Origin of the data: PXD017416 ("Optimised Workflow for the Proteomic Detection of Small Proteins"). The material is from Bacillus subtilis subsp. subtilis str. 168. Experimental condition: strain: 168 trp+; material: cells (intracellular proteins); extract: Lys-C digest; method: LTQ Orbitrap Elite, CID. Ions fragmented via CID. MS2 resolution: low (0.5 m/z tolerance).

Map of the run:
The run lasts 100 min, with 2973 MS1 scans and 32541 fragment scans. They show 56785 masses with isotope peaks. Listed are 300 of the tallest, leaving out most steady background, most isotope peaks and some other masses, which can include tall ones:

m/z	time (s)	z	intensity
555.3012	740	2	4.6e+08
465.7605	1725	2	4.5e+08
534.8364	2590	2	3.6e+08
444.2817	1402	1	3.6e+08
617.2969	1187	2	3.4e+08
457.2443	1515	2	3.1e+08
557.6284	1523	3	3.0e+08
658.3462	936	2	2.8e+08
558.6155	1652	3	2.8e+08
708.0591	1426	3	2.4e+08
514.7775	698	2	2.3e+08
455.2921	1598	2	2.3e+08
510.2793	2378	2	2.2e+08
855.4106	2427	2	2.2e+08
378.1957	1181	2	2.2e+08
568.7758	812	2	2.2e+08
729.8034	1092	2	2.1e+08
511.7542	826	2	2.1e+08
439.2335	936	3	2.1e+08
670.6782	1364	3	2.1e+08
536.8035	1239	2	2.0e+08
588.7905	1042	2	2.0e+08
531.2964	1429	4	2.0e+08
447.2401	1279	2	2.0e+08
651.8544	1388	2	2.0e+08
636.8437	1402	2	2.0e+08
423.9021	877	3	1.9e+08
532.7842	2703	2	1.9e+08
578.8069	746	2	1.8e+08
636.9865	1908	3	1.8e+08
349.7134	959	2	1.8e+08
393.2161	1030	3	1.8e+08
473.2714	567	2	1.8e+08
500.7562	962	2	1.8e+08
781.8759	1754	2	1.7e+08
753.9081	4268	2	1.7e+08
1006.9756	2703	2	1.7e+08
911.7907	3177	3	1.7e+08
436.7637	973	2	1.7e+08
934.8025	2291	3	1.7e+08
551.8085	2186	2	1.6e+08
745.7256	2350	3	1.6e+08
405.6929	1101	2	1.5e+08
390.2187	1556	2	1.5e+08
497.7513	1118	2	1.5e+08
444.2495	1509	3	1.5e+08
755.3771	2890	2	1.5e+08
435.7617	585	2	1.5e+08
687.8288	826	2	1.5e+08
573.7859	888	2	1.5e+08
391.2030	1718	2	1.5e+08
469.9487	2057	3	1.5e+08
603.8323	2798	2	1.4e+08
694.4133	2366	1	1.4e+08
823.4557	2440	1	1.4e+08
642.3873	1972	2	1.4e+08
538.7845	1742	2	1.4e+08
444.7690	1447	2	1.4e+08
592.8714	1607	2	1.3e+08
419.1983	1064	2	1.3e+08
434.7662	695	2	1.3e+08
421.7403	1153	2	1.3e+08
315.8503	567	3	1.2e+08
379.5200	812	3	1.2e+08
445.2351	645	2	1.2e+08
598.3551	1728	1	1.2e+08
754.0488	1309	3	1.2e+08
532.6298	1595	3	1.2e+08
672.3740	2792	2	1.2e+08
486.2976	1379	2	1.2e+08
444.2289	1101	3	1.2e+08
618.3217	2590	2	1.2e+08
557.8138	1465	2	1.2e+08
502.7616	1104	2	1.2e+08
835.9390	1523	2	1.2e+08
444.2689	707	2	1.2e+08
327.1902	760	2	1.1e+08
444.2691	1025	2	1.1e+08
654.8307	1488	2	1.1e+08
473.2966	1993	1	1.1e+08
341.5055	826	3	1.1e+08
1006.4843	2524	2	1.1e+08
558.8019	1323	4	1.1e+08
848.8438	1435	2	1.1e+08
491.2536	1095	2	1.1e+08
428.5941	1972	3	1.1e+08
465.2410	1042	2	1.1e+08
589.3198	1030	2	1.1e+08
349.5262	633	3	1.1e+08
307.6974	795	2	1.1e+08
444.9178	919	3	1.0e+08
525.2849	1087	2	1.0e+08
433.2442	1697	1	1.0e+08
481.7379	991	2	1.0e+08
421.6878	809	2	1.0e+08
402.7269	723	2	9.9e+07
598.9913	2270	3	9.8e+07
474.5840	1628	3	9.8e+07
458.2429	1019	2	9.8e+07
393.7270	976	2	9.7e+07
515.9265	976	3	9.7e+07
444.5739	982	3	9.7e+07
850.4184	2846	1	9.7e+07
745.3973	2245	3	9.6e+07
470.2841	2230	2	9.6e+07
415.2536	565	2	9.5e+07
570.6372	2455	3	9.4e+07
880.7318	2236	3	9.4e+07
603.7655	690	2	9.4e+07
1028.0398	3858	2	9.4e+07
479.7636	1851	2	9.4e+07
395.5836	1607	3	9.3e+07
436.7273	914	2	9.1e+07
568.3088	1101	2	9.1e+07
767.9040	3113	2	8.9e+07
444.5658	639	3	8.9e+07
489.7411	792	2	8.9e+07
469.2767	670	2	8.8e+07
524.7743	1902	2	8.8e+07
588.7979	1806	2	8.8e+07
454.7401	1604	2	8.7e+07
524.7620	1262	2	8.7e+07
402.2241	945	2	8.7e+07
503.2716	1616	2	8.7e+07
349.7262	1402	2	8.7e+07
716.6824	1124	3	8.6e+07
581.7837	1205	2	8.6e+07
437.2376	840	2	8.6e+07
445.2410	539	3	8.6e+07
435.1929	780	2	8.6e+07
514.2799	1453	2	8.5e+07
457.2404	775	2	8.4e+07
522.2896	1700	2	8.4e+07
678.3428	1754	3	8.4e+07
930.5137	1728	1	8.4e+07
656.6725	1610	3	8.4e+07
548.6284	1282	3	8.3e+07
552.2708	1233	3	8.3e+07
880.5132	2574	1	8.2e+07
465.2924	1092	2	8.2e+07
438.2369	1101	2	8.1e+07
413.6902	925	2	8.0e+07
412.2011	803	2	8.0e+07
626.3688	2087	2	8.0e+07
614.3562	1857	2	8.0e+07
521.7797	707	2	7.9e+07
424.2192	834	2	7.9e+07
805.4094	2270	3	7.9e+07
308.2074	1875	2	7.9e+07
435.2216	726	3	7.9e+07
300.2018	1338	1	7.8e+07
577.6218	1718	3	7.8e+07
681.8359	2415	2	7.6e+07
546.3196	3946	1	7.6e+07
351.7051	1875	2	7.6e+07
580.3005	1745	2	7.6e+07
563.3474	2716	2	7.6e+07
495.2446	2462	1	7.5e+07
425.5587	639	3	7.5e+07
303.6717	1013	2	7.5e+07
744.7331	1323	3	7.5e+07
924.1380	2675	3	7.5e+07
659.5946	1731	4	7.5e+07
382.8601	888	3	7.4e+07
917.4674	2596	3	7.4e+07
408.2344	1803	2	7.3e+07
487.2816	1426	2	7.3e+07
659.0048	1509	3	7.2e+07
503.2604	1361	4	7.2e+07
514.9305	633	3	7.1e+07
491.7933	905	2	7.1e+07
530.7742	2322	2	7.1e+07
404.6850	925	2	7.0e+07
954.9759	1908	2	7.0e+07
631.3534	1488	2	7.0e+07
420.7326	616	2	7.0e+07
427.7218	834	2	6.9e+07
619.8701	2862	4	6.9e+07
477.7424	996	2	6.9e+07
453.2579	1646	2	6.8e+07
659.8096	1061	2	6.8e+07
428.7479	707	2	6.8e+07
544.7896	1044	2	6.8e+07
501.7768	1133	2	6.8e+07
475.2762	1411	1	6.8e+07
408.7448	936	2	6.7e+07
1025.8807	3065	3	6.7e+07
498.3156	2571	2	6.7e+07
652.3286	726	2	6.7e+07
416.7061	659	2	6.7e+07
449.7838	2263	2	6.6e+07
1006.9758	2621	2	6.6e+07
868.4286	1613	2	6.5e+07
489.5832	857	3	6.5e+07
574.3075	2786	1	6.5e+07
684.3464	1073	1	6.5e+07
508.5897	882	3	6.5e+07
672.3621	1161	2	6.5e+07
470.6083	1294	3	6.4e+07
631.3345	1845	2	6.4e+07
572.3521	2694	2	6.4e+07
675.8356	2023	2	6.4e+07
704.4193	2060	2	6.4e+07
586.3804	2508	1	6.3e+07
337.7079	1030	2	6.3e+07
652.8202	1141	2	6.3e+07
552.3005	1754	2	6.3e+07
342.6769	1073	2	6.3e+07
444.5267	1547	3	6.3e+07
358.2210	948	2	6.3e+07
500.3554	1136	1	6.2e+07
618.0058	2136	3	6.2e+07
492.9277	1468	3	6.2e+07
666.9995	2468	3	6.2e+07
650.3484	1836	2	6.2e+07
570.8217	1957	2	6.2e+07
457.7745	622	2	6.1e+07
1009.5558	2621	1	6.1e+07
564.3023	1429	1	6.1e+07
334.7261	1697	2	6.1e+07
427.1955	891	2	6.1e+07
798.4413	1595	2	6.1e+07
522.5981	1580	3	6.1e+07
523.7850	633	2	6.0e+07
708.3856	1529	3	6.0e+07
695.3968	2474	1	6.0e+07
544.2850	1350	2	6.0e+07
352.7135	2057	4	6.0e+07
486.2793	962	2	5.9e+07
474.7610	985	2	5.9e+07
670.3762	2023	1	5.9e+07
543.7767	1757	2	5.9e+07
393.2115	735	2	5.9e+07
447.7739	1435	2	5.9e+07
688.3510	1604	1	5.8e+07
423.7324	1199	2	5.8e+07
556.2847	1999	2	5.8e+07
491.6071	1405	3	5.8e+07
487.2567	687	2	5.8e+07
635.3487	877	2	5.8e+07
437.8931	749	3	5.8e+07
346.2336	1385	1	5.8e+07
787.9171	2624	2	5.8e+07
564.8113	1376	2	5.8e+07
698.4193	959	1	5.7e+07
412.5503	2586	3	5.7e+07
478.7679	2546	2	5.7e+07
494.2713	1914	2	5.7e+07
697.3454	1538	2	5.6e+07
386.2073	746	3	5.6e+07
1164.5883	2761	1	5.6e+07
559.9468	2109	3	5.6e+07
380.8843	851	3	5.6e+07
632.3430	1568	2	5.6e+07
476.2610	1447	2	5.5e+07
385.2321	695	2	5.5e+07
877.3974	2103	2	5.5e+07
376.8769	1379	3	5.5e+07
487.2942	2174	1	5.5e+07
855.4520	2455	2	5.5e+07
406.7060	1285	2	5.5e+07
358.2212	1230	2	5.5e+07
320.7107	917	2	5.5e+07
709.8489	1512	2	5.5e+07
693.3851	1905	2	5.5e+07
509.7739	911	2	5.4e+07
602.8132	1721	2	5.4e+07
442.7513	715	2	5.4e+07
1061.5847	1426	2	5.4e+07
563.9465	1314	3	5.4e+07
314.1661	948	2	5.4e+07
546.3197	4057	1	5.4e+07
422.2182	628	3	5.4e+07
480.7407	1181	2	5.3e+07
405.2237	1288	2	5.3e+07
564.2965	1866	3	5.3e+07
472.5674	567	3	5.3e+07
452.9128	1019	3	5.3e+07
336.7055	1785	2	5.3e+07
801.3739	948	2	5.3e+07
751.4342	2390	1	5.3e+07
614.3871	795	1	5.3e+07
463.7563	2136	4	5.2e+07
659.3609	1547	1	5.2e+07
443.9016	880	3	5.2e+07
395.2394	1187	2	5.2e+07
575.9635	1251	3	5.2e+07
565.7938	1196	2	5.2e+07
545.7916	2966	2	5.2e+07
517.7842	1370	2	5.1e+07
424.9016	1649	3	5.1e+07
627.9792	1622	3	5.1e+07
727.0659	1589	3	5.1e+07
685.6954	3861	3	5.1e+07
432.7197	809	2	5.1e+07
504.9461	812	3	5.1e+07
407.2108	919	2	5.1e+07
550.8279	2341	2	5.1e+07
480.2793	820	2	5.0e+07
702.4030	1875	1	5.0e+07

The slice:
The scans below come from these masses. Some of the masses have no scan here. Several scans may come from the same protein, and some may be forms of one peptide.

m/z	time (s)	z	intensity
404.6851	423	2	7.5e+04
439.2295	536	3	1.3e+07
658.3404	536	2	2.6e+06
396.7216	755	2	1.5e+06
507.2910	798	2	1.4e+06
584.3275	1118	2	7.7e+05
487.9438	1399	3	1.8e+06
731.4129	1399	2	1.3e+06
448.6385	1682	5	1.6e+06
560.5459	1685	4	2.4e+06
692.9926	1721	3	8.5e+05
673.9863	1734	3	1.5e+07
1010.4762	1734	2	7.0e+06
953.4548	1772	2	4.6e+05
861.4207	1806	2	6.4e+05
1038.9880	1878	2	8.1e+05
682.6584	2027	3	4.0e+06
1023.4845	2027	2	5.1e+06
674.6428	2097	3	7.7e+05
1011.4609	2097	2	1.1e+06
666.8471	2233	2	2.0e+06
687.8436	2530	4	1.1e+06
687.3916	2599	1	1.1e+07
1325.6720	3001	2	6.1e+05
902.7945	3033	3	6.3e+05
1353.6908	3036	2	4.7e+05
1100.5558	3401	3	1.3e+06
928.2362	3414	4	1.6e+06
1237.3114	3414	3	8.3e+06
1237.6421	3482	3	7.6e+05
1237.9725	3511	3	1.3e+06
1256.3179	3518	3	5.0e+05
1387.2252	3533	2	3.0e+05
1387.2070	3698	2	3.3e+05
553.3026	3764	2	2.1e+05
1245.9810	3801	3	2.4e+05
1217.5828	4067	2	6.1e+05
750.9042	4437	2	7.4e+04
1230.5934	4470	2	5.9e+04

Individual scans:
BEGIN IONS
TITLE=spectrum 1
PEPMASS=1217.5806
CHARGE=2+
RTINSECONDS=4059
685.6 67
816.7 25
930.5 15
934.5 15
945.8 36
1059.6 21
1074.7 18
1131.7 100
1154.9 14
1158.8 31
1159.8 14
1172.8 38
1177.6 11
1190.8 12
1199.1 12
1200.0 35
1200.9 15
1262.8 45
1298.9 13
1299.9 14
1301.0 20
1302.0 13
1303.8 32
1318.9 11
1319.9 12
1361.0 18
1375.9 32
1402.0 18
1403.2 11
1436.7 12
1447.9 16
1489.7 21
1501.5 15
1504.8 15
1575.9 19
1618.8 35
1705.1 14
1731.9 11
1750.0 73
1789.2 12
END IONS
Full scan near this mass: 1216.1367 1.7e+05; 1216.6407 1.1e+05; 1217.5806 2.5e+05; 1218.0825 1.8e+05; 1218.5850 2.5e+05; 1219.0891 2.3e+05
Ranked matches:
1. DMGIALEEAELMGEEMPGLSLAK	0.99
From: Uncharacterized oxidoreductase YkwC (ykwC, O34948)
What each peak is:
y7+	685.6
y8+	816.7
b9+	930.5
y9+	945.8
b10+	1059.6
y10+	1074.7
y11+	1131.7
b11+	1172.8
y12+	1262.8
b12+	1303.8
y13+	1375.9
b14+	1489.7
y15+	1575.9
b15+	1618.8
y16+	1705.1
b16-H2O+	1731.9
b16+	1750.0

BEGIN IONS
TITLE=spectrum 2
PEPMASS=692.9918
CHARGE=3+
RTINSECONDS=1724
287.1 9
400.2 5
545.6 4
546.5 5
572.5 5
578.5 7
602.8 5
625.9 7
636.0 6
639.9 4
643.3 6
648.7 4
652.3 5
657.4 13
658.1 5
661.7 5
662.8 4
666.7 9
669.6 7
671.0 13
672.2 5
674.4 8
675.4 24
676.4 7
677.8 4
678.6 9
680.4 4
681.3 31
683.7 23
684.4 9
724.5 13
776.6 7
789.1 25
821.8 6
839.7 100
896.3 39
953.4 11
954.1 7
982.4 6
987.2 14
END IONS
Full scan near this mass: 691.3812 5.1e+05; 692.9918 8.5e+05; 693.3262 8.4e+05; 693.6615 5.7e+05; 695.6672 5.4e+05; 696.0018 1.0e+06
Ranked matches:
1. NGDITEDELRASTED[+57.0215]VQK	0.45
2. NGDITEDELRASTE[+57.0215]DVQK	0.25
3. none of these	0.30
Localization is not certain.
From: Ribosome-recycling factor (frr, P81101), if the peptide is right
What each peak is (first sequence):
b3+	287.1
b4+	400.2
b10++	572.5
y5-H2O+	657.4
y11++	666.7
y5+	675.4
y5+ isotope	676.4
y12++	724.5
y6+	776.6
y13++	789.1
y14++	839.7
y15++	896.3
y16++	953.4
b9+	987.2

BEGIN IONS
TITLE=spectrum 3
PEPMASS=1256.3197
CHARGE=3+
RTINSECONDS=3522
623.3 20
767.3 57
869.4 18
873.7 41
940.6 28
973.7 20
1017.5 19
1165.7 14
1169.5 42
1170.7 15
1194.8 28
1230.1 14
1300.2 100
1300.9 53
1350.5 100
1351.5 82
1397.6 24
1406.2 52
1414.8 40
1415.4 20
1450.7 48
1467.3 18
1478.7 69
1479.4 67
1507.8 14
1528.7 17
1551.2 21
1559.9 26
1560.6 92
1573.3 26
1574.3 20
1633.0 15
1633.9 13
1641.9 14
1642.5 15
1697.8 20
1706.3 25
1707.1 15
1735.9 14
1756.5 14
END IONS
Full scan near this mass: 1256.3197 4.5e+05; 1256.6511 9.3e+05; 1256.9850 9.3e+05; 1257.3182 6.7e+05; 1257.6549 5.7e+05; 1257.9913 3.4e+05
Ranked matches:
1. [+57.0215]-VTVEYYGAQTPLNQLSSINVPEARMLVITPYDK	0.35
2. none of these	0.65
From: Ribosome-recycling factor (frr, P81101), if the peptide is right
What each peak is:
y5+	623.3
y13++	767.3
b7+	869.4
y15++	873.7
b8+	940.6
y17++	973.7
y18++	1017.5
b10+	1169.5
b10+ isotope	1170.7
y21++	1194.8
y23++	1300.2
y24++	1350.5
y27++	1478.7
b27-NH3++ or b27-H2O++	1507.8
y28++	1559.9
b28++	1573.3
y30++	1706.3

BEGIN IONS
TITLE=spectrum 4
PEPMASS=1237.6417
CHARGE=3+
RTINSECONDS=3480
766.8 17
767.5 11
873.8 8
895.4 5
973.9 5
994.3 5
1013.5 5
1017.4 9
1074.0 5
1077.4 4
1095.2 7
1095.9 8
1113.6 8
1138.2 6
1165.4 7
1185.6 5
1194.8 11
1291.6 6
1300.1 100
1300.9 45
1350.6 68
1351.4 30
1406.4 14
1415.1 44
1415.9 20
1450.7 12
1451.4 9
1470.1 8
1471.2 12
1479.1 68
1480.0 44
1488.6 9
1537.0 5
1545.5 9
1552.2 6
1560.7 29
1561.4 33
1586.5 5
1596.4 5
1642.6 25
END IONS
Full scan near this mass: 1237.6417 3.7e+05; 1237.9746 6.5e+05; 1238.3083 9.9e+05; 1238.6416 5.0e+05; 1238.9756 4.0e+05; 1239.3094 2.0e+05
Ranked matches:
1. VTVEYYGAQTPLNQLSSIN[+0.9840]VPEARMLVITPYDK	0.30
2. none of these	0.70
From: Ribosome-recycling factor (frr, P81101), if the peptide is right
What each peak is:
y13++	766.8
b9-NH3+	994.3
y18++	1017.4
y19++	1074.0
y29+++	1095.2
y23++	1300.1
y24++	1350.6
y25++	1415.1
y26++	1450.7
y27++	1479.1
b27++	1488.6
y28++	1560.7
b29-H2O++	1586.5

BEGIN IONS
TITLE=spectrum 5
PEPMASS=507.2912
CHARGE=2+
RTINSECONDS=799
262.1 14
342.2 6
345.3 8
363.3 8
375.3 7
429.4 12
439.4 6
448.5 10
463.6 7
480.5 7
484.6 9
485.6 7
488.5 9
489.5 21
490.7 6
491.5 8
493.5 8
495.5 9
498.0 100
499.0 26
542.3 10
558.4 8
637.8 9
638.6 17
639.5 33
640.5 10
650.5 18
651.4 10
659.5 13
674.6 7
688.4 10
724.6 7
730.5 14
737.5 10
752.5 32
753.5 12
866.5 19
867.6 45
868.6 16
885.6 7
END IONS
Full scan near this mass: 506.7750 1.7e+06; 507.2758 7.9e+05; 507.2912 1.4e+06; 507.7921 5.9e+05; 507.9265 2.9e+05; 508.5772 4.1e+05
Ranked matches:
1. RANPSLLDK	0.99
From: Ribosome-recycling factor (frr, P81101)
What each peak is:
y2+	262.1
b3+	342.2
y3+	375.3
y8++	429.4
b4+	439.4
precursor-H2O++	498.0
y5-NH3+	558.4
b6+	639.5
b6+ isotope	640.5
a7+	724.6
b7+	752.5
b7+ isotope	753.5
b8+	867.6
b8+ isotope	868.6

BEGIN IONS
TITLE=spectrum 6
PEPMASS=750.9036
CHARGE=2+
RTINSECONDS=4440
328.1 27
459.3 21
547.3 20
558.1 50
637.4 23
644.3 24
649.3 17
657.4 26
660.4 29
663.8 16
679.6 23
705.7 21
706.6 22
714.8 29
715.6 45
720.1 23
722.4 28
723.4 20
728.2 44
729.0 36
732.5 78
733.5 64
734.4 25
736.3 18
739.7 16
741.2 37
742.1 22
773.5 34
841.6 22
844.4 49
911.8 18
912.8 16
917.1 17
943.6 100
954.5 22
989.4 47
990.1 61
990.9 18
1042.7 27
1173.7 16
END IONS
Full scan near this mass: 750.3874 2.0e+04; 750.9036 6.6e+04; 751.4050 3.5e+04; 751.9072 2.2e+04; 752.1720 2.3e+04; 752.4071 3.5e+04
Ranked matches:
1. [+26.0157]-TAEMVVAIIEEAAK	0.90
From: Uncharacterized protein YqjE (yqjE, P54542)
What each peak is:
b3+	328.1
b4+	459.3
y5+	547.3
b5+	558.1
b6+	657.4
y6+	660.4
y7+	773.5
y8+	844.4
y9+	943.6
b9+	954.5
y10+	1042.7
y11+	1173.7

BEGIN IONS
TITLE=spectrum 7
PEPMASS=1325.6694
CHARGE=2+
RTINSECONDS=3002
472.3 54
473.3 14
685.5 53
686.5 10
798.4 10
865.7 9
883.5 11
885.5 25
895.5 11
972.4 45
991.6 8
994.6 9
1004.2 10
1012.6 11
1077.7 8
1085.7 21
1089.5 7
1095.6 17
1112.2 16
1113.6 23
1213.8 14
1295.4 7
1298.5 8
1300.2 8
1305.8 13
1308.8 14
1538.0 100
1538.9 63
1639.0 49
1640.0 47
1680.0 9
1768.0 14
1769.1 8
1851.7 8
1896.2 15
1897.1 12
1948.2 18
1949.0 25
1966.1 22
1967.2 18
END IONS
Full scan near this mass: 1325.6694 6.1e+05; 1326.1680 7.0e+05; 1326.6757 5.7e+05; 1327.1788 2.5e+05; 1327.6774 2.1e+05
Ranked matches:
1. VTVEYYGAQ[+0.9840]TPLNQLSSINVPEAR	0.80
2. VTVEYYGAQTPLN[+0.9840]QLSSINVPEAR	0.05
Localization is not certain.
From: Ribosome-recycling factor (frr, P81101)
What each peak is (first sequence):
y4+	472.3
y4+ isotope	473.3
y6+	685.5
y6+ isotope	686.5
y7+	798.4
b8-H2O+	865.7
b8+	883.5
y8+	885.5
y9+	972.4
b9-H2O+	994.6
b9+	1012.6
y10+	1085.7
b10-H2O+	1095.6
b10+	1113.6
y11+	1213.8
b12-H2O+	1305.8
y14+	1538.0
y14+ isotope	1538.9
y15+	1639.0
y15+ isotope	1640.0
y16+	1768.0
y16+ isotope	1769.1
y18+	1896.2
y18+ isotope	1897.1
b18-H2O+	1948.2
b18-NH3+	1949.0
b18+	1966.1
b18+ isotope	1967.2

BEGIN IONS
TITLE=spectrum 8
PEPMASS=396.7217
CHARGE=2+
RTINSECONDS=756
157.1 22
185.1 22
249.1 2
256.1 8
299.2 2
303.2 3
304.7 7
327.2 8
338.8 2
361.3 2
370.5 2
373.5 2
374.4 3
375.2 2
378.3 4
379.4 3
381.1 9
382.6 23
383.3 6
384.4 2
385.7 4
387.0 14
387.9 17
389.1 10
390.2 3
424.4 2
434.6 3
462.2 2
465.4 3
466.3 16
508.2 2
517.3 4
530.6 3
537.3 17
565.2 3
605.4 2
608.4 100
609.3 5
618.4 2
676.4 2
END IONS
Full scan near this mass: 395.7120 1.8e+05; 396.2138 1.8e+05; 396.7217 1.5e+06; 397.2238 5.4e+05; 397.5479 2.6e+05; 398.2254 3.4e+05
Ranked matches:
1. AIAAYQR	0.99
From: Ribosome-recycling factor (frr, P81101)
What each peak is:
y1-H2O+ or a2+	157.1
b2+	185.1
b3+	256.1
a4+	299.2
y2+	303.2
y5++	304.7
b4+	327.2
precursor-H2O++	387.9
y3+	466.3
y4+	537.3
y5+	608.4
y5+ isotope	609.3
b6+	618.4

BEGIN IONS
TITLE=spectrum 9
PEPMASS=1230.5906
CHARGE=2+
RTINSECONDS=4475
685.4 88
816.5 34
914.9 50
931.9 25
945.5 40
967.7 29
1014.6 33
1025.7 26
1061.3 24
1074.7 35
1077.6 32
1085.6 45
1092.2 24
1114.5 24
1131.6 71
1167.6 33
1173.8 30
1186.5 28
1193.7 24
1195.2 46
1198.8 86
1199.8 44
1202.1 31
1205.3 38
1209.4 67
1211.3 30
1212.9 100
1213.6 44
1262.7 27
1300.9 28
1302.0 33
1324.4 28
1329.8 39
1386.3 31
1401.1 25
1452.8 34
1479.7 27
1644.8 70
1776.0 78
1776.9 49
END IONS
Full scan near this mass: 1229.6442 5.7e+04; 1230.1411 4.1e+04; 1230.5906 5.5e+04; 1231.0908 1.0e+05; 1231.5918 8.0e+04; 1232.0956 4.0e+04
Ranked matches:
1. [+26.0157]-DMGIALEEAELMGEEMPGLSLAK	0.40
2. none of these	0.60
From: Uncharacterized oxidoreductase YkwC (ykwC, O34948), if the peptide is right
What each peak is:
y7+	685.4
y8+	816.5
y9+	945.5
y10+	1074.7
b10+	1085.6
y11-NH3+	1114.5
y11+	1131.6
b11+	1198.8
b11+ isotope	1199.8
y12+	1262.7
b12+	1329.8
b15+	1644.8
b16+	1776.0
b16+ isotope	1776.9

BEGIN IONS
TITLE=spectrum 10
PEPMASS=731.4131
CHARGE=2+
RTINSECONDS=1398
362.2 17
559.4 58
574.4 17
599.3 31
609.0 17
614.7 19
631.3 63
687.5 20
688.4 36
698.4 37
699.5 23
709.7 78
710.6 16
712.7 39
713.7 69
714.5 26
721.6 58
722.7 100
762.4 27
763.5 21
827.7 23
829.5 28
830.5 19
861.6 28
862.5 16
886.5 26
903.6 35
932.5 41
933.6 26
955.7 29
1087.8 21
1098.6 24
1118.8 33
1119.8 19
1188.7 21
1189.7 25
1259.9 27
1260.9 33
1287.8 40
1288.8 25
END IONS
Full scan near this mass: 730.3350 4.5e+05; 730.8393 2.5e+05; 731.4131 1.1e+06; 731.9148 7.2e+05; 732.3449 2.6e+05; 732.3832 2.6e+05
Ranked matches:
1. AIAAYQRELATVR	0.90
From: Ribosome-recycling factor (frr, P81101)
What each peak is:
y5+	559.4
y6+	688.4
precursor-H2O++	722.7
b8-NH3+	886.5
b8+	903.6
y8-NH3+	955.7
b10+	1087.8
b11+	1188.7
y10-NH3+	1189.7
b12+	1287.8
b12+ isotope	1288.8

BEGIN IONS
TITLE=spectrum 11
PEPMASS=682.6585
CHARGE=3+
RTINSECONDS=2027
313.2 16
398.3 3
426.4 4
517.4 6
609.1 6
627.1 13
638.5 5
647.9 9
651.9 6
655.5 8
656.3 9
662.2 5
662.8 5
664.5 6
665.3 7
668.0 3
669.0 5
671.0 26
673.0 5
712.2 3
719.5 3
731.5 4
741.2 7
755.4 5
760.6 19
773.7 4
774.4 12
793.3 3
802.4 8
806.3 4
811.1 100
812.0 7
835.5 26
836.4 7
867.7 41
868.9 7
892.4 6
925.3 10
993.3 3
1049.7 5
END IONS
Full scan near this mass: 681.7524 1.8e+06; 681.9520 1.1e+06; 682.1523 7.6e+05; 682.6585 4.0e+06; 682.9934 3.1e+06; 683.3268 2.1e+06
Ranked matches:
1. [+26.0157]-NGDITEDELRASTEDVQK	0.85
2. none of these	0.15
From: Ribosome-recycling factor (frr, P81101)
What each peak is:
b3+	313.2
y9++	517.4
y11++	638.5
b12-H2O++	655.5
b6+	656.3
b12++	664.5
y6+	719.5
y13++	760.6
y7+	806.3
y14++	811.1
y15++	867.7
y16++	925.3

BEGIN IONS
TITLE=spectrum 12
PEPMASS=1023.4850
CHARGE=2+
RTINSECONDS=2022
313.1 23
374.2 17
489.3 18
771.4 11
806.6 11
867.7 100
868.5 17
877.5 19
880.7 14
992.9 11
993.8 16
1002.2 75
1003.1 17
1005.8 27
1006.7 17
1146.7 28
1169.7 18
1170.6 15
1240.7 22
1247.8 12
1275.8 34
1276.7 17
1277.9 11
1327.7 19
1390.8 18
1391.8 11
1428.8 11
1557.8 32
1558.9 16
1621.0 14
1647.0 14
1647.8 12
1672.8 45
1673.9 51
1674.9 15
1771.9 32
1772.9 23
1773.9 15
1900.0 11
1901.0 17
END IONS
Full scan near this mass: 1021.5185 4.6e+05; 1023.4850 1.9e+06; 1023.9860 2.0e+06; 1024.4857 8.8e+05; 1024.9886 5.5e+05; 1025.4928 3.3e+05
The same neutral mass as scan 11, at another charge and at about the same time. The peaks in common include scan 11's b3+, y7+ and y15++.
Ranked matches:
1. [+26.0157]-NGDITEDELRASTEDVQK	0.90
From: Ribosome-recycling factor (frr, P81101)
What each peak is:
b3+	313.1
y3+	374.2
y4+	489.3
b7+	771.4
y7+	806.6
y15++	867.7
y8+	877.5
y10+	1146.7
b10+	1169.7
b10+ isotope	1170.6
b11+	1240.7
y11+	1275.8
y11+ isotope	1276.7
b12+	1327.7
y12+	1390.8
y12+ isotope	1391.8
b13+	1428.8
b14+	1557.8
b14+ isotope	1558.9
y14+	1621.0
b15+	1672.8
b15+ isotope	1673.9
b16+	1771.9
b16+ isotope	1772.9
b17+	1900.0

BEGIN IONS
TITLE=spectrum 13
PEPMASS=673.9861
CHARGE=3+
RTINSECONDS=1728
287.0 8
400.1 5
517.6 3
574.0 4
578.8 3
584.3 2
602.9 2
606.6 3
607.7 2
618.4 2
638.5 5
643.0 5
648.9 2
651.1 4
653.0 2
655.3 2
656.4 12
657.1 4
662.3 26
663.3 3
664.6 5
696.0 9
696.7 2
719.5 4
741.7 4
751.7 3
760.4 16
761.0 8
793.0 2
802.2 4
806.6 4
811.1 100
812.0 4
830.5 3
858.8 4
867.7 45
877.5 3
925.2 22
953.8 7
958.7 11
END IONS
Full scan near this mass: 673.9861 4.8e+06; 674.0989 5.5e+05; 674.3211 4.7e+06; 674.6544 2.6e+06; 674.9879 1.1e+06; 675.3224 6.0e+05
Relative to scan 11, this peptide measures about 26.02 Da lighter. The peaks in common include that scan's y6+, y7+, y9++, y11++, y13++, y14++, y15++ and y16++. Shifted by that mass: scan 11's b3+ to 287.0.
Ranked matches:
1. NGDITEDELRASTEDVQK	0.99
From: Ribosome-recycling factor (frr, P81101)
What each peak is:
b3+	287.0
b4+	400.1
y9++	517.6
y10++	574.0
y5+	618.4
y11++	638.5
y12++	696.0
y6+	719.5
y13++	760.4
y7+	806.6
y14++	811.1
y15++	867.7
y8+	877.5
y16++	925.2
y17++	953.8

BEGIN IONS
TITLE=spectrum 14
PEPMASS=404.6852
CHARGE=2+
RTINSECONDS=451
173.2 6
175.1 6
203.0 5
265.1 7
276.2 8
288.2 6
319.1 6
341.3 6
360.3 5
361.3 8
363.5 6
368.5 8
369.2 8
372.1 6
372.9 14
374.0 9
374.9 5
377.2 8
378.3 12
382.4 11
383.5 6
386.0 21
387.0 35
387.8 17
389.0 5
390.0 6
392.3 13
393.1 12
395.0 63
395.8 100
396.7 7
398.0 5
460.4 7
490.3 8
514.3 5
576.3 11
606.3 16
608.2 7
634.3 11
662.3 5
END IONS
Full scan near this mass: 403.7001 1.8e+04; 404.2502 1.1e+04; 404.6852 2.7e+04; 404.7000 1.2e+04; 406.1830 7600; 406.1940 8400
Ranked matches:
1. SDGNM[+15.9949]IR	0.75
2. none of these	0.25
From: Ribosome-recycling factor (frr, P81101), if the peptide is right
What each peak is:
b2+	203.0
y2+	288.2
precursor-H2O++	395.8
y5+	606.3
b6+	634.3

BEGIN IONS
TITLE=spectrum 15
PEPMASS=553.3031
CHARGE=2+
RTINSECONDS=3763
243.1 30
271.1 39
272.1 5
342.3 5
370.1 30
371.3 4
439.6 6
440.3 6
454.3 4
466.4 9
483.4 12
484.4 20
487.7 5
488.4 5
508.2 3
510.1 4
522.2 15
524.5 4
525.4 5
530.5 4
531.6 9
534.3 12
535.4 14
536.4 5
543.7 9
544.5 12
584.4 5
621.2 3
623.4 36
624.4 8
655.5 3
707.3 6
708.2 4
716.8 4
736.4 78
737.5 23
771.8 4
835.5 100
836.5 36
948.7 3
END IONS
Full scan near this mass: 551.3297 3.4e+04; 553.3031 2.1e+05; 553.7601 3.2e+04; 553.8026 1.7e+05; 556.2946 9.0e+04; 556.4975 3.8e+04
Ranked matches:
1. [+26.0157]-MLVITPYDK	0.70
2. none of these	0.30
From: Ribosome-recycling factor (frr, P81101), if the peptide is right
What each peak is:
a2+	243.1
b2+	271.1
a3+	342.3
b3+	370.1
b3+ isotope	371.3
b4+	483.4
y4+	522.2
precursor-H2O++	544.5
b5+	584.4
y5+	623.4
y5+ isotope	624.4
y6+	736.4
y6+ isotope	737.5
y7+	835.5
y7+ isotope	836.5
y8+	948.7

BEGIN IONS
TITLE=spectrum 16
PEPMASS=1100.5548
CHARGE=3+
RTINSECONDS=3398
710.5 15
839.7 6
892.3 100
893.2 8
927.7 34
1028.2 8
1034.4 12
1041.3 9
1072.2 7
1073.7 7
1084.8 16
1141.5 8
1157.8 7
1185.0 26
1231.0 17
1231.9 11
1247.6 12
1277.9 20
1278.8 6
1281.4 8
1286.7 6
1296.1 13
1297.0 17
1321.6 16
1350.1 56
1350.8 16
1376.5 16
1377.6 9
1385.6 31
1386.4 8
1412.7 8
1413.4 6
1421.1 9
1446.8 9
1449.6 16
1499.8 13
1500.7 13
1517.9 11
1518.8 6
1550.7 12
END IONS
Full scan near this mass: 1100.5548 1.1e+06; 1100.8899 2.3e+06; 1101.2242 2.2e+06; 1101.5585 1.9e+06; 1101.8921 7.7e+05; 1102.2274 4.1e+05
Ranked matches:
1. SITTGAAGSWSLSNLAPRMLQGNFEPGFYVK	0.99
From: Uncharacterized oxidoreductase YkwC (ykwC, O34948)
What each peak is:
y6+	710.5
y7+	839.7
y15++	892.3
y16++	927.7
y18++	1041.3
b21++	1072.2
y19++	1084.8
y20++	1141.5
y21++	1185.0
b24++	1231.0
y22++	1277.9
b25-H2O++	1286.7
b25++	1296.1
y23++	1321.6
y24++	1350.1
y25-H2O++	1376.5
y25++	1385.6
y26++	1421.1
b15+	1446.8
y27++	1449.6
y28++ or b16-H2O+	1499.8
b16+	1517.9
y29++	1550.7

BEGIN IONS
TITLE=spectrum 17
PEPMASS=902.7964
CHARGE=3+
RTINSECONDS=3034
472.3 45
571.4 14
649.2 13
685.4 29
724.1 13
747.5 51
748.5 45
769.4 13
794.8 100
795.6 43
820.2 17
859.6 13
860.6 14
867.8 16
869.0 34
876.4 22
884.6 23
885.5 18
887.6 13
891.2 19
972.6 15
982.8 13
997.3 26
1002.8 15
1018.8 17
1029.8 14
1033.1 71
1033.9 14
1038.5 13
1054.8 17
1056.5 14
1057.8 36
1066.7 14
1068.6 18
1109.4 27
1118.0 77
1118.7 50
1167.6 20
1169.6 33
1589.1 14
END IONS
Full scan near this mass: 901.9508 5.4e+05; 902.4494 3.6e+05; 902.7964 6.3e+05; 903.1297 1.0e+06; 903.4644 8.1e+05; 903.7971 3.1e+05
Ranked matches:
1. [+57.0215]-VTVEYYGAQTPLNQLSSINVPEAR	0.30
2. VTVE[+57.0215]YYGAQTPLNQLSSINVPEAR	0.05
3. none of these	0.65
Localization is not certain.
From: Ribosome-recycling factor (frr, P81101), if the peptide is right
What each peak is (first sequence):
y4+	472.3
y5+	571.4
b5+	649.2
y6+	685.4
b13++	747.5
y14++	769.4
y15++	820.2
y8+	885.5
y9+	972.6
b18-H2O++	1002.8
y19++	1029.8
b20-H2O++	1109.4
b20++	1118.0
b10+	1169.6

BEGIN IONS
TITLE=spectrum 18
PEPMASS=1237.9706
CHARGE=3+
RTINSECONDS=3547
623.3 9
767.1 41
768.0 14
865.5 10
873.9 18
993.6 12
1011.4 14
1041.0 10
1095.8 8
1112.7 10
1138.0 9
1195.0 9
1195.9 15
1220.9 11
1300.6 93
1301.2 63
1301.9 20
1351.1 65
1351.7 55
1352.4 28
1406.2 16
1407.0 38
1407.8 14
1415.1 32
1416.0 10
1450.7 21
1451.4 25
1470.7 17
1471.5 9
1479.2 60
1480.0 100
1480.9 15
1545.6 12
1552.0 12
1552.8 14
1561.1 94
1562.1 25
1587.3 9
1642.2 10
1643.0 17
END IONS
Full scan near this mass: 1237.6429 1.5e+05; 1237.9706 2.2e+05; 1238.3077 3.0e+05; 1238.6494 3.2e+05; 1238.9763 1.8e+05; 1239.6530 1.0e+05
Ranked matches:
1. VTVEYYGAQTPLN[+0.9840]QLSSIN[+0.9840]VPEARMLVITPYDK	0.50
2. VTVEYYGAQTPLNQ[+0.9840]LSSIN[+0.9840]VPEARMLVITPYDK	0.20
3. VTVEYYGAQTPLN[+0.9840]Q[+0.9840]LSSINVPEARMLVITPYDK	0.15
4. none of these	0.15
Localization is not certain.
From: Ribosome-recycling factor (frr, P81101)
What each peak is (first sequence):
y5+	623.3
y13++	767.1
b8-H2O+	865.5
y15++	873.9
b9-H2O+	993.6
b9+	1011.4
b19++ or y28+++	1041.0
b10+	1112.7
y20++	1138.0
y21++	1195.9
y23++	1300.6
y24++	1351.1
y25-H2O++	1406.2
y25++	1415.1
y26++	1450.7
y27++	1479.2
b28++	1545.6
y28-H2O++	1552.0
y28++	1561.1
b29-NH3++ or b29-H2O++	1587.3
y29++	1642.2

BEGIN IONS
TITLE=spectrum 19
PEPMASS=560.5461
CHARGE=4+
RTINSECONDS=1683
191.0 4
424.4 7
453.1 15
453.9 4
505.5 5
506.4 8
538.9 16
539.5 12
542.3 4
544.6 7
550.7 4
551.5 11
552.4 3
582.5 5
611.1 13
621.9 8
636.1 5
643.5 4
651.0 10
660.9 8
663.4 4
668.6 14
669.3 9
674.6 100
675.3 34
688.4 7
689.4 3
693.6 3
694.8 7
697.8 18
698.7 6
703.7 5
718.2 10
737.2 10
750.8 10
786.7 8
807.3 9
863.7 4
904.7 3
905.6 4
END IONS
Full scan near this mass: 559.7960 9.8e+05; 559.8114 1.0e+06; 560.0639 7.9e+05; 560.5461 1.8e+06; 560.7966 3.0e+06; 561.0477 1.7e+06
Ranked matches:
1. SMASHILNDGHPVLVYTRTK	0.99
From: Uncharacterized oxidoreductase YkwC (ykwC, O34948)
What each peak is:
a2+	191.0
y11+++	424.4
y9++	538.9
b11++	582.5
b12-H2O++ or y16+++	621.9
y11++	636.1
y17+++	651.0
y5+ or y18-H2O+++	668.6
y18+++	674.6
y12++	693.6
y19+++	718.2
b14++	737.2
y13++	750.8
b15++	786.7
y14++	807.3
y15++	863.7

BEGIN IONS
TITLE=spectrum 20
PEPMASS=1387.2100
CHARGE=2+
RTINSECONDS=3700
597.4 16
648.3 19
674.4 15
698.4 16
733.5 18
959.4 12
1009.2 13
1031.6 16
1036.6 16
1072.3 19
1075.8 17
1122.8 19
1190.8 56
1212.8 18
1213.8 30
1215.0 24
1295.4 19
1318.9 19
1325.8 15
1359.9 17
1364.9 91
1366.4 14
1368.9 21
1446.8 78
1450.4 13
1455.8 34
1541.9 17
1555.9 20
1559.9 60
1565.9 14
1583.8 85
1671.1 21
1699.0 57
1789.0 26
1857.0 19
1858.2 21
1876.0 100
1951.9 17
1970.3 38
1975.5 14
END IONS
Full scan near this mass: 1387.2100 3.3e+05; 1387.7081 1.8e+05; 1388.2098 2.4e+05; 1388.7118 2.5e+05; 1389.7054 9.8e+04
Ranked matches:
1. ALFALDAPVSGGDIGAQN[+0.9840]GTLAIMVGGEK	0.90
From: Uncharacterized oxidoreductase YkwC (ykwC, O34948)
What each peak is:
a7+	674.4
y7+	733.5
y22++	1036.6
y23++	1072.3
y11+	1075.8
y12+	1190.8
y26-H2O++	1212.8
y27++	1295.4
y13+	1318.9
y15+	1446.8
b16+	1455.8
y16-H2O+	1541.9
a17+	1555.9
y16+	1559.9
b17-H2O+	1565.9
b17+	1583.8
a18+	1671.1
b18+	1699.0
y19+	1789.0
b20+	1857.0
b20+ isotope	1858.2
y20+	1876.0
b21+	1970.3

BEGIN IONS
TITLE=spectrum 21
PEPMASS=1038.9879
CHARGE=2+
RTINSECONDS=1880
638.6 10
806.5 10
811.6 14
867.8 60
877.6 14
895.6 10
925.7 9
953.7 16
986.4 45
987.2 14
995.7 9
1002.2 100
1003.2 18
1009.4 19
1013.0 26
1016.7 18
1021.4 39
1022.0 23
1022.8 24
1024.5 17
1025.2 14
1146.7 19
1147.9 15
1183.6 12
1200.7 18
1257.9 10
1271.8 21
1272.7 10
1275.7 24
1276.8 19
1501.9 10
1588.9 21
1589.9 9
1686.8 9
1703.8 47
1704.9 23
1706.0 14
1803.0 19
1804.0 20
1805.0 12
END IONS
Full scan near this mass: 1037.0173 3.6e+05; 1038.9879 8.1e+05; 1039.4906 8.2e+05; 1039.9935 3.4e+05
Relative to scan 13, the neutral mass is about 57.02 Da heavier. Recurring here: that scan's y7+, y8+, y11++, y15++ and y17++.
Ranked matches:
1. [+57.0215]-NGDITEDELRASTEDVQK	0.65
2. NGD[+57.0215]ITEDELRASTEDVQK	0.05
3. none of these	0.30
Localization is not certain.
From: Ribosome-recycling factor (frr, P81101), if the peptide is right
What each peak is (first sequence):
y11++	638.6
y7+	806.5
y15++	867.8
y8+	877.6
y17++	953.7
y10+	1146.7
y10+ isotope	1147.9
b10-NH3+	1183.6
b10+	1200.7
b11+	1271.8
b11+ isotope	1272.7
y11+	1275.7
y11+ isotope	1276.8
y13-H2O+	1501.9
b14+	1588.9
b14+ isotope	1589.9
b15-NH3+	1686.8
b15+	1703.8
b15+ isotope	1704.9
b16+	1803.0
b16+ isotope	1804.0

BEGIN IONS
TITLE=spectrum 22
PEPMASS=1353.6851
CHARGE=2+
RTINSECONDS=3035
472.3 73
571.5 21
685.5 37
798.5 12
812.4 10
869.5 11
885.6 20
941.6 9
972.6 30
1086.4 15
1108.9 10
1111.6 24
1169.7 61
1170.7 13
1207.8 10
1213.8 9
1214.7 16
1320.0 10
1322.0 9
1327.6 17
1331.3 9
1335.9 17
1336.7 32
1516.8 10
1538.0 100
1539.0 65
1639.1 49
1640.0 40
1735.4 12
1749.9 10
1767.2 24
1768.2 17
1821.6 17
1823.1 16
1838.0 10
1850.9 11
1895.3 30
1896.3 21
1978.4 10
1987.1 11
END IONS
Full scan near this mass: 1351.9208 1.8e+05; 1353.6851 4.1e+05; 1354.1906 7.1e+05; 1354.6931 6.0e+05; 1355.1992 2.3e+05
Ranked matches:
1. [+57.0215]-VTVEYYGAQTPLNQLSSINVPEAR	0.55
2. VTVE[+57.0215]YYGAQTPLNQLSSINVPEAR	0.10
3. none of these	0.35
Localization is not certain.
From: Ribosome-recycling factor (frr, P81101), if the peptide is right
What each peak is (first sequence):
y4+	472.3
y5+	571.5
y6+	685.5
y7+	798.5
b6+	812.4
b7+	869.5
y8+	885.6
y9+	972.6
b10+	1169.7
b10+ isotope	1170.7
y11+	1213.8
y12+	1327.6
y14+	1538.0
y14+ isotope	1539.0
y15+	1639.1
y15+ isotope	1640.0
y16-NH3+	1749.9
y16+	1767.2
y16+ isotope	1768.2
y17+	1838.0
y18+	1895.3
y18+ isotope	1896.3

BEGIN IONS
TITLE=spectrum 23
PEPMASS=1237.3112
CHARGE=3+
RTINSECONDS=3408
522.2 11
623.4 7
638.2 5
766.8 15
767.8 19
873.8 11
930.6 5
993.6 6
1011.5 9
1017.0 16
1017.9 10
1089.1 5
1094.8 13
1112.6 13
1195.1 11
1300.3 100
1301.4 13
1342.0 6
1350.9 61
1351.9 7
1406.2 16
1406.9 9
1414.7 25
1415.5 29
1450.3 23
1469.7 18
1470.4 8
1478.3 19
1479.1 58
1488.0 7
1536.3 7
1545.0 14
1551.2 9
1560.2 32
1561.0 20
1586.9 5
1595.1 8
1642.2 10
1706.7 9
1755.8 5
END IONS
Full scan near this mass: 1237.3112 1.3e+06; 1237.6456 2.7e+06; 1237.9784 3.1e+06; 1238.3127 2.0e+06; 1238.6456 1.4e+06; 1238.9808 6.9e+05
Ranked matches:
1. VTVEYYGAQTPLNQLSSINVPEARMLVITPYDK	0.90
From: Ribosome-recycling factor (frr, P81101)
What each peak is:
y4+	522.2
y5+	623.4
y13++	766.8
y15++ or b16-H2O++	873.8
b9-H2O+	993.6
b9+	1011.5
y18++	1017.0
y29+++	1094.8
b10+	1112.6
y25++	1414.7
y27-H2O++ or y27-NH3++	1469.7
y27++	1478.3
b27-H2O++	1479.1
b27++	1488.0
y28++	1560.2
b29++	1595.1
y31++	1755.8

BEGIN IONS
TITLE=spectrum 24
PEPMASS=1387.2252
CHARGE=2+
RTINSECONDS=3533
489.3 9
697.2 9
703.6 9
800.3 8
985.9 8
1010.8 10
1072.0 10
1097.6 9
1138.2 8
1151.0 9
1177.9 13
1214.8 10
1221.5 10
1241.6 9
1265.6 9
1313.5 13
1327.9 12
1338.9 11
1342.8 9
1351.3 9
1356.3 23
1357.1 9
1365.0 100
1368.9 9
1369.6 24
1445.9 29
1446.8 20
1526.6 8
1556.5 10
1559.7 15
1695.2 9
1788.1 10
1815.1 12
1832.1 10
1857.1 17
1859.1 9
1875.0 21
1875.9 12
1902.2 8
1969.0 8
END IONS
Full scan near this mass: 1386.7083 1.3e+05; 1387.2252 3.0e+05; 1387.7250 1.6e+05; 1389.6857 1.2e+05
Ranked matches:
1. ALFALDAPVSGGDIGAQNGTLAIMVGGEK via the M+1 peak	0.65
2. ALFALDAPVSGGDIGAQN[+0.9840]GTLAIMVGGEK	0.25
The 1 Da shift has two readings: isotope or deamidation.
From: Uncharacterized oxidoreductase YkwC (ykwC, O34948)
What each peak is (first sequence):
y5+	489.3
b10+	985.9
y23++	1072.0
b13+	1214.8
y26++	1221.5
b14+	1327.9
y28++	1351.3
y15+	1445.9
y15+ isotope	1446.8
y19+	1788.1
y20-H2O+	1857.1
y20+	1875.0
y20+ isotope	1875.9

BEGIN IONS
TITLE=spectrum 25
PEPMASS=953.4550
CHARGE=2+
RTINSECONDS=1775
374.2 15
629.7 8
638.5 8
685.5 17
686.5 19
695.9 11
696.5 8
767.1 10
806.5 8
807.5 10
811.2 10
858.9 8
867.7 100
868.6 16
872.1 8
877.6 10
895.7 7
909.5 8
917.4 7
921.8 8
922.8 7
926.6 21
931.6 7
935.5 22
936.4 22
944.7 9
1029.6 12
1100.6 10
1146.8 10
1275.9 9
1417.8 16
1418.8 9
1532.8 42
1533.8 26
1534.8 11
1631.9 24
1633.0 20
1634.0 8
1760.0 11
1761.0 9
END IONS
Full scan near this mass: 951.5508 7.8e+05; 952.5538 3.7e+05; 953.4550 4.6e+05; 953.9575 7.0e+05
Against scan 13, the neutral mass is about 114.04 Da lighter. Shared peaks include scan 13's y7+, y8+, y11++, y12++, y14++ and y15++.
Ranked matches:
1. GDITEDELRASTEDVQK	0.99
From: Ribosome-recycling factor (frr, P81101)
What each peak is:
y3+	374.2
y11-H2O++	629.7
y11++	638.5
y12++	695.9
b14++	767.1
y7+	806.5
y14++	811.2
y15++	867.7
y8+	877.6
precursor-H2O++	944.7
b9+	1029.6
b10+	1100.6
y10+	1146.8
y11+	1275.9
b13+	1417.8
b13+ isotope	1418.8
b14+	1532.8
b14+ isotope	1533.8
b15+	1631.9
b15+ isotope	1633.0
b16+	1760.0
b16+ isotope	1761.0

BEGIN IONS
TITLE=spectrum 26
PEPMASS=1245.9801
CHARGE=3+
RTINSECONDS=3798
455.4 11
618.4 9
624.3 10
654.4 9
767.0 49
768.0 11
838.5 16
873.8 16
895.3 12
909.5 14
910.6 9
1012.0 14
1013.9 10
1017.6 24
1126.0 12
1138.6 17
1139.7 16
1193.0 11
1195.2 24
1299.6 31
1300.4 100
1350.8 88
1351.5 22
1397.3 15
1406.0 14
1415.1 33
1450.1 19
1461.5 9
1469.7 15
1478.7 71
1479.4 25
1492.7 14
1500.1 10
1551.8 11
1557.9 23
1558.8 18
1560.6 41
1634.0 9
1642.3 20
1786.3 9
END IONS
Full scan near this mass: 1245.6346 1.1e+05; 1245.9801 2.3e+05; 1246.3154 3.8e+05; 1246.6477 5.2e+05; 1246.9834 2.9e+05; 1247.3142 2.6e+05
Ranked matches:
1. [+26.0157]-VTVEYYGAQTPLNQLSSINVPEARMLVITPYDK	0.40
2. none of these	0.60
From: Ribosome-recycling factor (frr, P81101), if the peptide is right
What each peak is:
b4+	455.4
y13++	767.0
b7+	838.5
y15++	873.8
b8+	909.5
b8+ isotope	910.6
b10+	1138.6
b10+ isotope	1139.7
y23++	1299.6
y26++	1450.1
y27++	1478.7

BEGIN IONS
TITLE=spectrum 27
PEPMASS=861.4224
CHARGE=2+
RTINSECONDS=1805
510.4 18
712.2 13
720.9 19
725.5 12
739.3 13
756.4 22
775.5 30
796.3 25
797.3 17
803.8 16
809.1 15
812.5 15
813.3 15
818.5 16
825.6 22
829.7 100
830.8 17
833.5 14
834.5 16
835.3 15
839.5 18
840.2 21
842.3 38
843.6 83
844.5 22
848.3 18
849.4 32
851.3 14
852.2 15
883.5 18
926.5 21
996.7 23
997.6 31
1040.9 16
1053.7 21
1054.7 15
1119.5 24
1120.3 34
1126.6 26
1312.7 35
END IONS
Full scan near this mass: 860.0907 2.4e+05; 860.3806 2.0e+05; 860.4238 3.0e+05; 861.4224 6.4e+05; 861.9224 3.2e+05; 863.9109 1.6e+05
Ranked matches:
1. [+26.0157]-LAAQGEENSGTQSIYK	0.85
2. none of these	0.15
From: Uncharacterized oxidoreductase YkwC (ykwC, O34948)
What each peak is:
y4+	510.4
y13++	720.9
b7+	725.5
y6+	739.3
y14++	756.4
b8+	839.5
y8+	883.5
b9+	926.5
y9+	997.6
y10+	1126.6
y12+	1312.7

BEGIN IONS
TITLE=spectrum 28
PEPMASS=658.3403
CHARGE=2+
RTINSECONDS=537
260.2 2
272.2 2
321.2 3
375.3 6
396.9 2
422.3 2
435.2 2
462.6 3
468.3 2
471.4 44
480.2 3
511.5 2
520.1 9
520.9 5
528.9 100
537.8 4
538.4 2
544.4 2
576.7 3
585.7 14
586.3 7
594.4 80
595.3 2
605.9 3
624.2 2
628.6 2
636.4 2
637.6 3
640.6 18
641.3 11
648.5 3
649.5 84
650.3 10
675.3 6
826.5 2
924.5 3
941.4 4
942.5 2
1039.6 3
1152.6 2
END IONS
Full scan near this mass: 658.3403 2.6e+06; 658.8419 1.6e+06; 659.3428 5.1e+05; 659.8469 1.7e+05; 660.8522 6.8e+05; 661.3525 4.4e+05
Ranked matches:
1. NVRRDANDDLK	0.98
From: Ribosome-recycling factor (frr, P81101)
What each peak is:
y2+	260.2
b5++	321.2
y3+	375.3
b8++	471.4
b9++	528.9
b10++	585.7
y5-H2O+	586.3
b5+	641.3
precursor-H2O++	649.5
y6+	675.3
b7+	826.5
b8-NH3+	924.5
b8+	941.4
b8+ isotope	942.5
b10-NH3+	1152.6

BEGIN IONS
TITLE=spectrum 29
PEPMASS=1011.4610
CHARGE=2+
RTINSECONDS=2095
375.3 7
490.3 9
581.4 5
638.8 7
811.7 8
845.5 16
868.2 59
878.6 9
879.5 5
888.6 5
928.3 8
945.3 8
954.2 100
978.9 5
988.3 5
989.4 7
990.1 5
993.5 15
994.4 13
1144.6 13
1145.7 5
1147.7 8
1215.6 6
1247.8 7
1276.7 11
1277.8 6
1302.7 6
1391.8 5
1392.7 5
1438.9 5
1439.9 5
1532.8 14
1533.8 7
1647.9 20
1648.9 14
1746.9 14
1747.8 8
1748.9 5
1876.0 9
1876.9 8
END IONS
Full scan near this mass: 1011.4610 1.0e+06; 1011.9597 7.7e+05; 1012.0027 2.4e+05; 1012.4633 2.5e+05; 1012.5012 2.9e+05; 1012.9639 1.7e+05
Compared with scan 13, this peptide measures about 1.97 Da heavier. The peaks in common include that scan's y11++, y15++ and y17++.
Ranked matches:
1. N[+0.9840]GDITEDELRASTEDVQ[+0.9840]K	0.98
From: Ribosome-recycling factor (frr, P81101)
What each peak is:
y3+	375.3
y4+	490.3
y11++	638.8
y14++	811.7
y15++	868.2
y8+	878.6
y8+ isotope	879.5
y17++	954.2
b10+	1144.6
b10+ isotope	1145.7
y10+	1147.7
b11+	1215.6
y11+	1276.7
y11+ isotope	1277.8
b12+	1302.7
y12+	1391.8
y12+ isotope	1392.7
b14+	1532.8
b14+ isotope	1533.8
b15+	1647.9
b15+ isotope	1648.9
b16+	1746.9
b16+ isotope	1747.8
b17+	1876.0
b17+ isotope	1876.9

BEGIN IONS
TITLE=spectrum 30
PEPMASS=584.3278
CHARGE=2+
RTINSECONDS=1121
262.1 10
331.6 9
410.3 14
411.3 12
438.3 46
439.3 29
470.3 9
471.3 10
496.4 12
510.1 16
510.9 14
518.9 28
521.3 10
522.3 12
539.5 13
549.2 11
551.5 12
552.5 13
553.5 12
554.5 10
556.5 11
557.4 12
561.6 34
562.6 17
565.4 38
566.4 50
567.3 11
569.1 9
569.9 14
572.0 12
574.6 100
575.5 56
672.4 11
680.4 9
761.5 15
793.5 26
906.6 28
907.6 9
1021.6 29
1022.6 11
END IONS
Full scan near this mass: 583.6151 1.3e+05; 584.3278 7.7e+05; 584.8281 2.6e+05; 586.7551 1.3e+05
Ranked matches:
1. [+26.0157]-AGRANPSLLDK	0.40
2. none of these	0.60
From: Ribosome-recycling factor (frr, P81101), if the peptide is right
What each peak is:
y2+	262.1
y4-H2O+	470.3
y4-NH3+	471.3
b5+	496.4
y5-H2O+	557.4
y6+	672.4
b7+	680.4
b8+	793.5
b9+	906.6
b9+ isotope	907.6
b10+	1021.6
b10+ isotope	1022.6

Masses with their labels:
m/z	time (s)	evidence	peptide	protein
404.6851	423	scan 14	SDGNM[+15.9949]IR (uncertain)	frr, if the peptide is right
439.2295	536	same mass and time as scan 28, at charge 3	NVRRDANDDLK	frr
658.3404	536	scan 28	NVRRDANDDLK	frr
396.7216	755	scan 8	AIAAYQR	frr
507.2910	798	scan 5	RANPSLLDK	frr
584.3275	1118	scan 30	[+26.0157]-AGRANPSLLDK (only a guess)	frr, if the peptide is right
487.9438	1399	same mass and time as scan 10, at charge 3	AIAAYQRELATVR	frr
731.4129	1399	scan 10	AIAAYQRELATVR	frr
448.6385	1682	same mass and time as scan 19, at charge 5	SMASHILNDGHPVLVYTRTK	ykwC
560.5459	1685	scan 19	SMASHILNDGHPVLVYTRTK	ykwC
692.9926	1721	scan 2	NGDITEDELRASTED[+57.0215]VQK (only a guess)	frr, if the peptide is right
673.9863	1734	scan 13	NGDITEDELRASTEDVQK	frr
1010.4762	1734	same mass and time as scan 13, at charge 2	NGDITEDELRASTEDVQK	frr
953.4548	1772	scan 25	GDITEDELRASTEDVQK	frr
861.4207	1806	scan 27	[+26.0157]-LAAQGEENSGTQSIYK	ykwC
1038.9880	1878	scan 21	[+57.0215]-NGDITEDELRASTEDVQK (uncertain)	frr, if the peptide is right
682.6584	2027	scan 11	[+26.0157]-NGDITEDELRASTEDVQK	frr
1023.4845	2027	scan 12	[+26.0157]-NGDITEDELRASTEDVQK	frr
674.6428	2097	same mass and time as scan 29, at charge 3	N[+0.9840]GDITEDELRASTEDVQ[+0.9840]K	frr
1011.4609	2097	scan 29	N[+0.9840]GDITEDELRASTEDVQ[+0.9840]K	frr
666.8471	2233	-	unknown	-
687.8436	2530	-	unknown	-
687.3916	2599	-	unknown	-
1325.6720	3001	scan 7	VTVEYYGAQ[+0.9840]TPLNQLSSINVPEAR (site uncertain)	frr
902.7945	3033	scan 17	[+57.0215]-VTVEYYGAQTPLNQLSSINVPEAR (only a guess)	frr, if the peptide is right
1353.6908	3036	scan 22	[+57.0215]-VTVEYYGAQTPLNQLSSINVPEAR (uncertain)	frr, if the peptide is right
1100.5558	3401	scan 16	SITTGAAGSWSLSNLAPRMLQGNFEPGFYVK	ykwC
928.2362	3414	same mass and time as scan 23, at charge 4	VTVEYYGAQTPLNQLSSINVPEARMLVITPYDK	frr
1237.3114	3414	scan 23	VTVEYYGAQTPLNQLSSINVPEARMLVITPYDK	frr
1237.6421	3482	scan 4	VTVEYYGAQTPLNQLSSIN[+0.9840]VPEARMLVITPYDK (only a guess)	frr, if the peptide is right
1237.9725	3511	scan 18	VTVEYYGAQTPLN[+0.9840]QLSSIN[+0.9840]VPEARMLVITPYDK (site uncertain)	frr
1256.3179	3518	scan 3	[+57.0215]-VTVEYYGAQTPLNQLSSINVPEARMLVITPYDK (only a guess)	frr, if the peptide is right
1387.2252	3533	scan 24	ALFALDAPVSGGDIGAQNGTLAIMVGGEK via the M+1 peak (uncertain)	ykwC
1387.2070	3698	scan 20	ALFALDAPVSGGDIGAQN[+0.9840]GTLAIMVGGEK	ykwC
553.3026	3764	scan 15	[+26.0157]-MLVITPYDK (uncertain)	frr, if the peptide is right
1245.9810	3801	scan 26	[+26.0157]-VTVEYYGAQTPLNQLSSINVPEARMLVITPYDK (only a guess)	frr, if the peptide is right
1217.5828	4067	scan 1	DMGIALEEAELMGEEMPGLSLAK	ykwC
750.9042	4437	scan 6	[+26.0157]-TAEMVVAIIEEAAK	yqjE
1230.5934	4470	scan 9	[+26.0157]-DMGIALEEAELMGEEMPGLSLAK (only a guess)	ykwC, if the peptide is right

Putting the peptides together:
- Scans 1, 16, 19, 20, 24 and 27: 5 peptides of Uncharacterized oxidoreductase YkwC (ykwC, O34948). These scans cover residues 16-35, 114-142, 206-236, 241-263 and 269-284 of its 288 residues. Scan 9 may belong here too.
- Scans 5, 7, 8, 10, 11, 12, 13, 18, 23, 25, 28 and 29: 8 peptides of Ribosome-recycling factor (frr, P81101). These scans cover residues 16-28, 31-72, 130-140 and 145-162 of its 185 residues. Scans 2, 3, 4, 14, 15, 17, 21, 22, 26 and 30 may belong here too.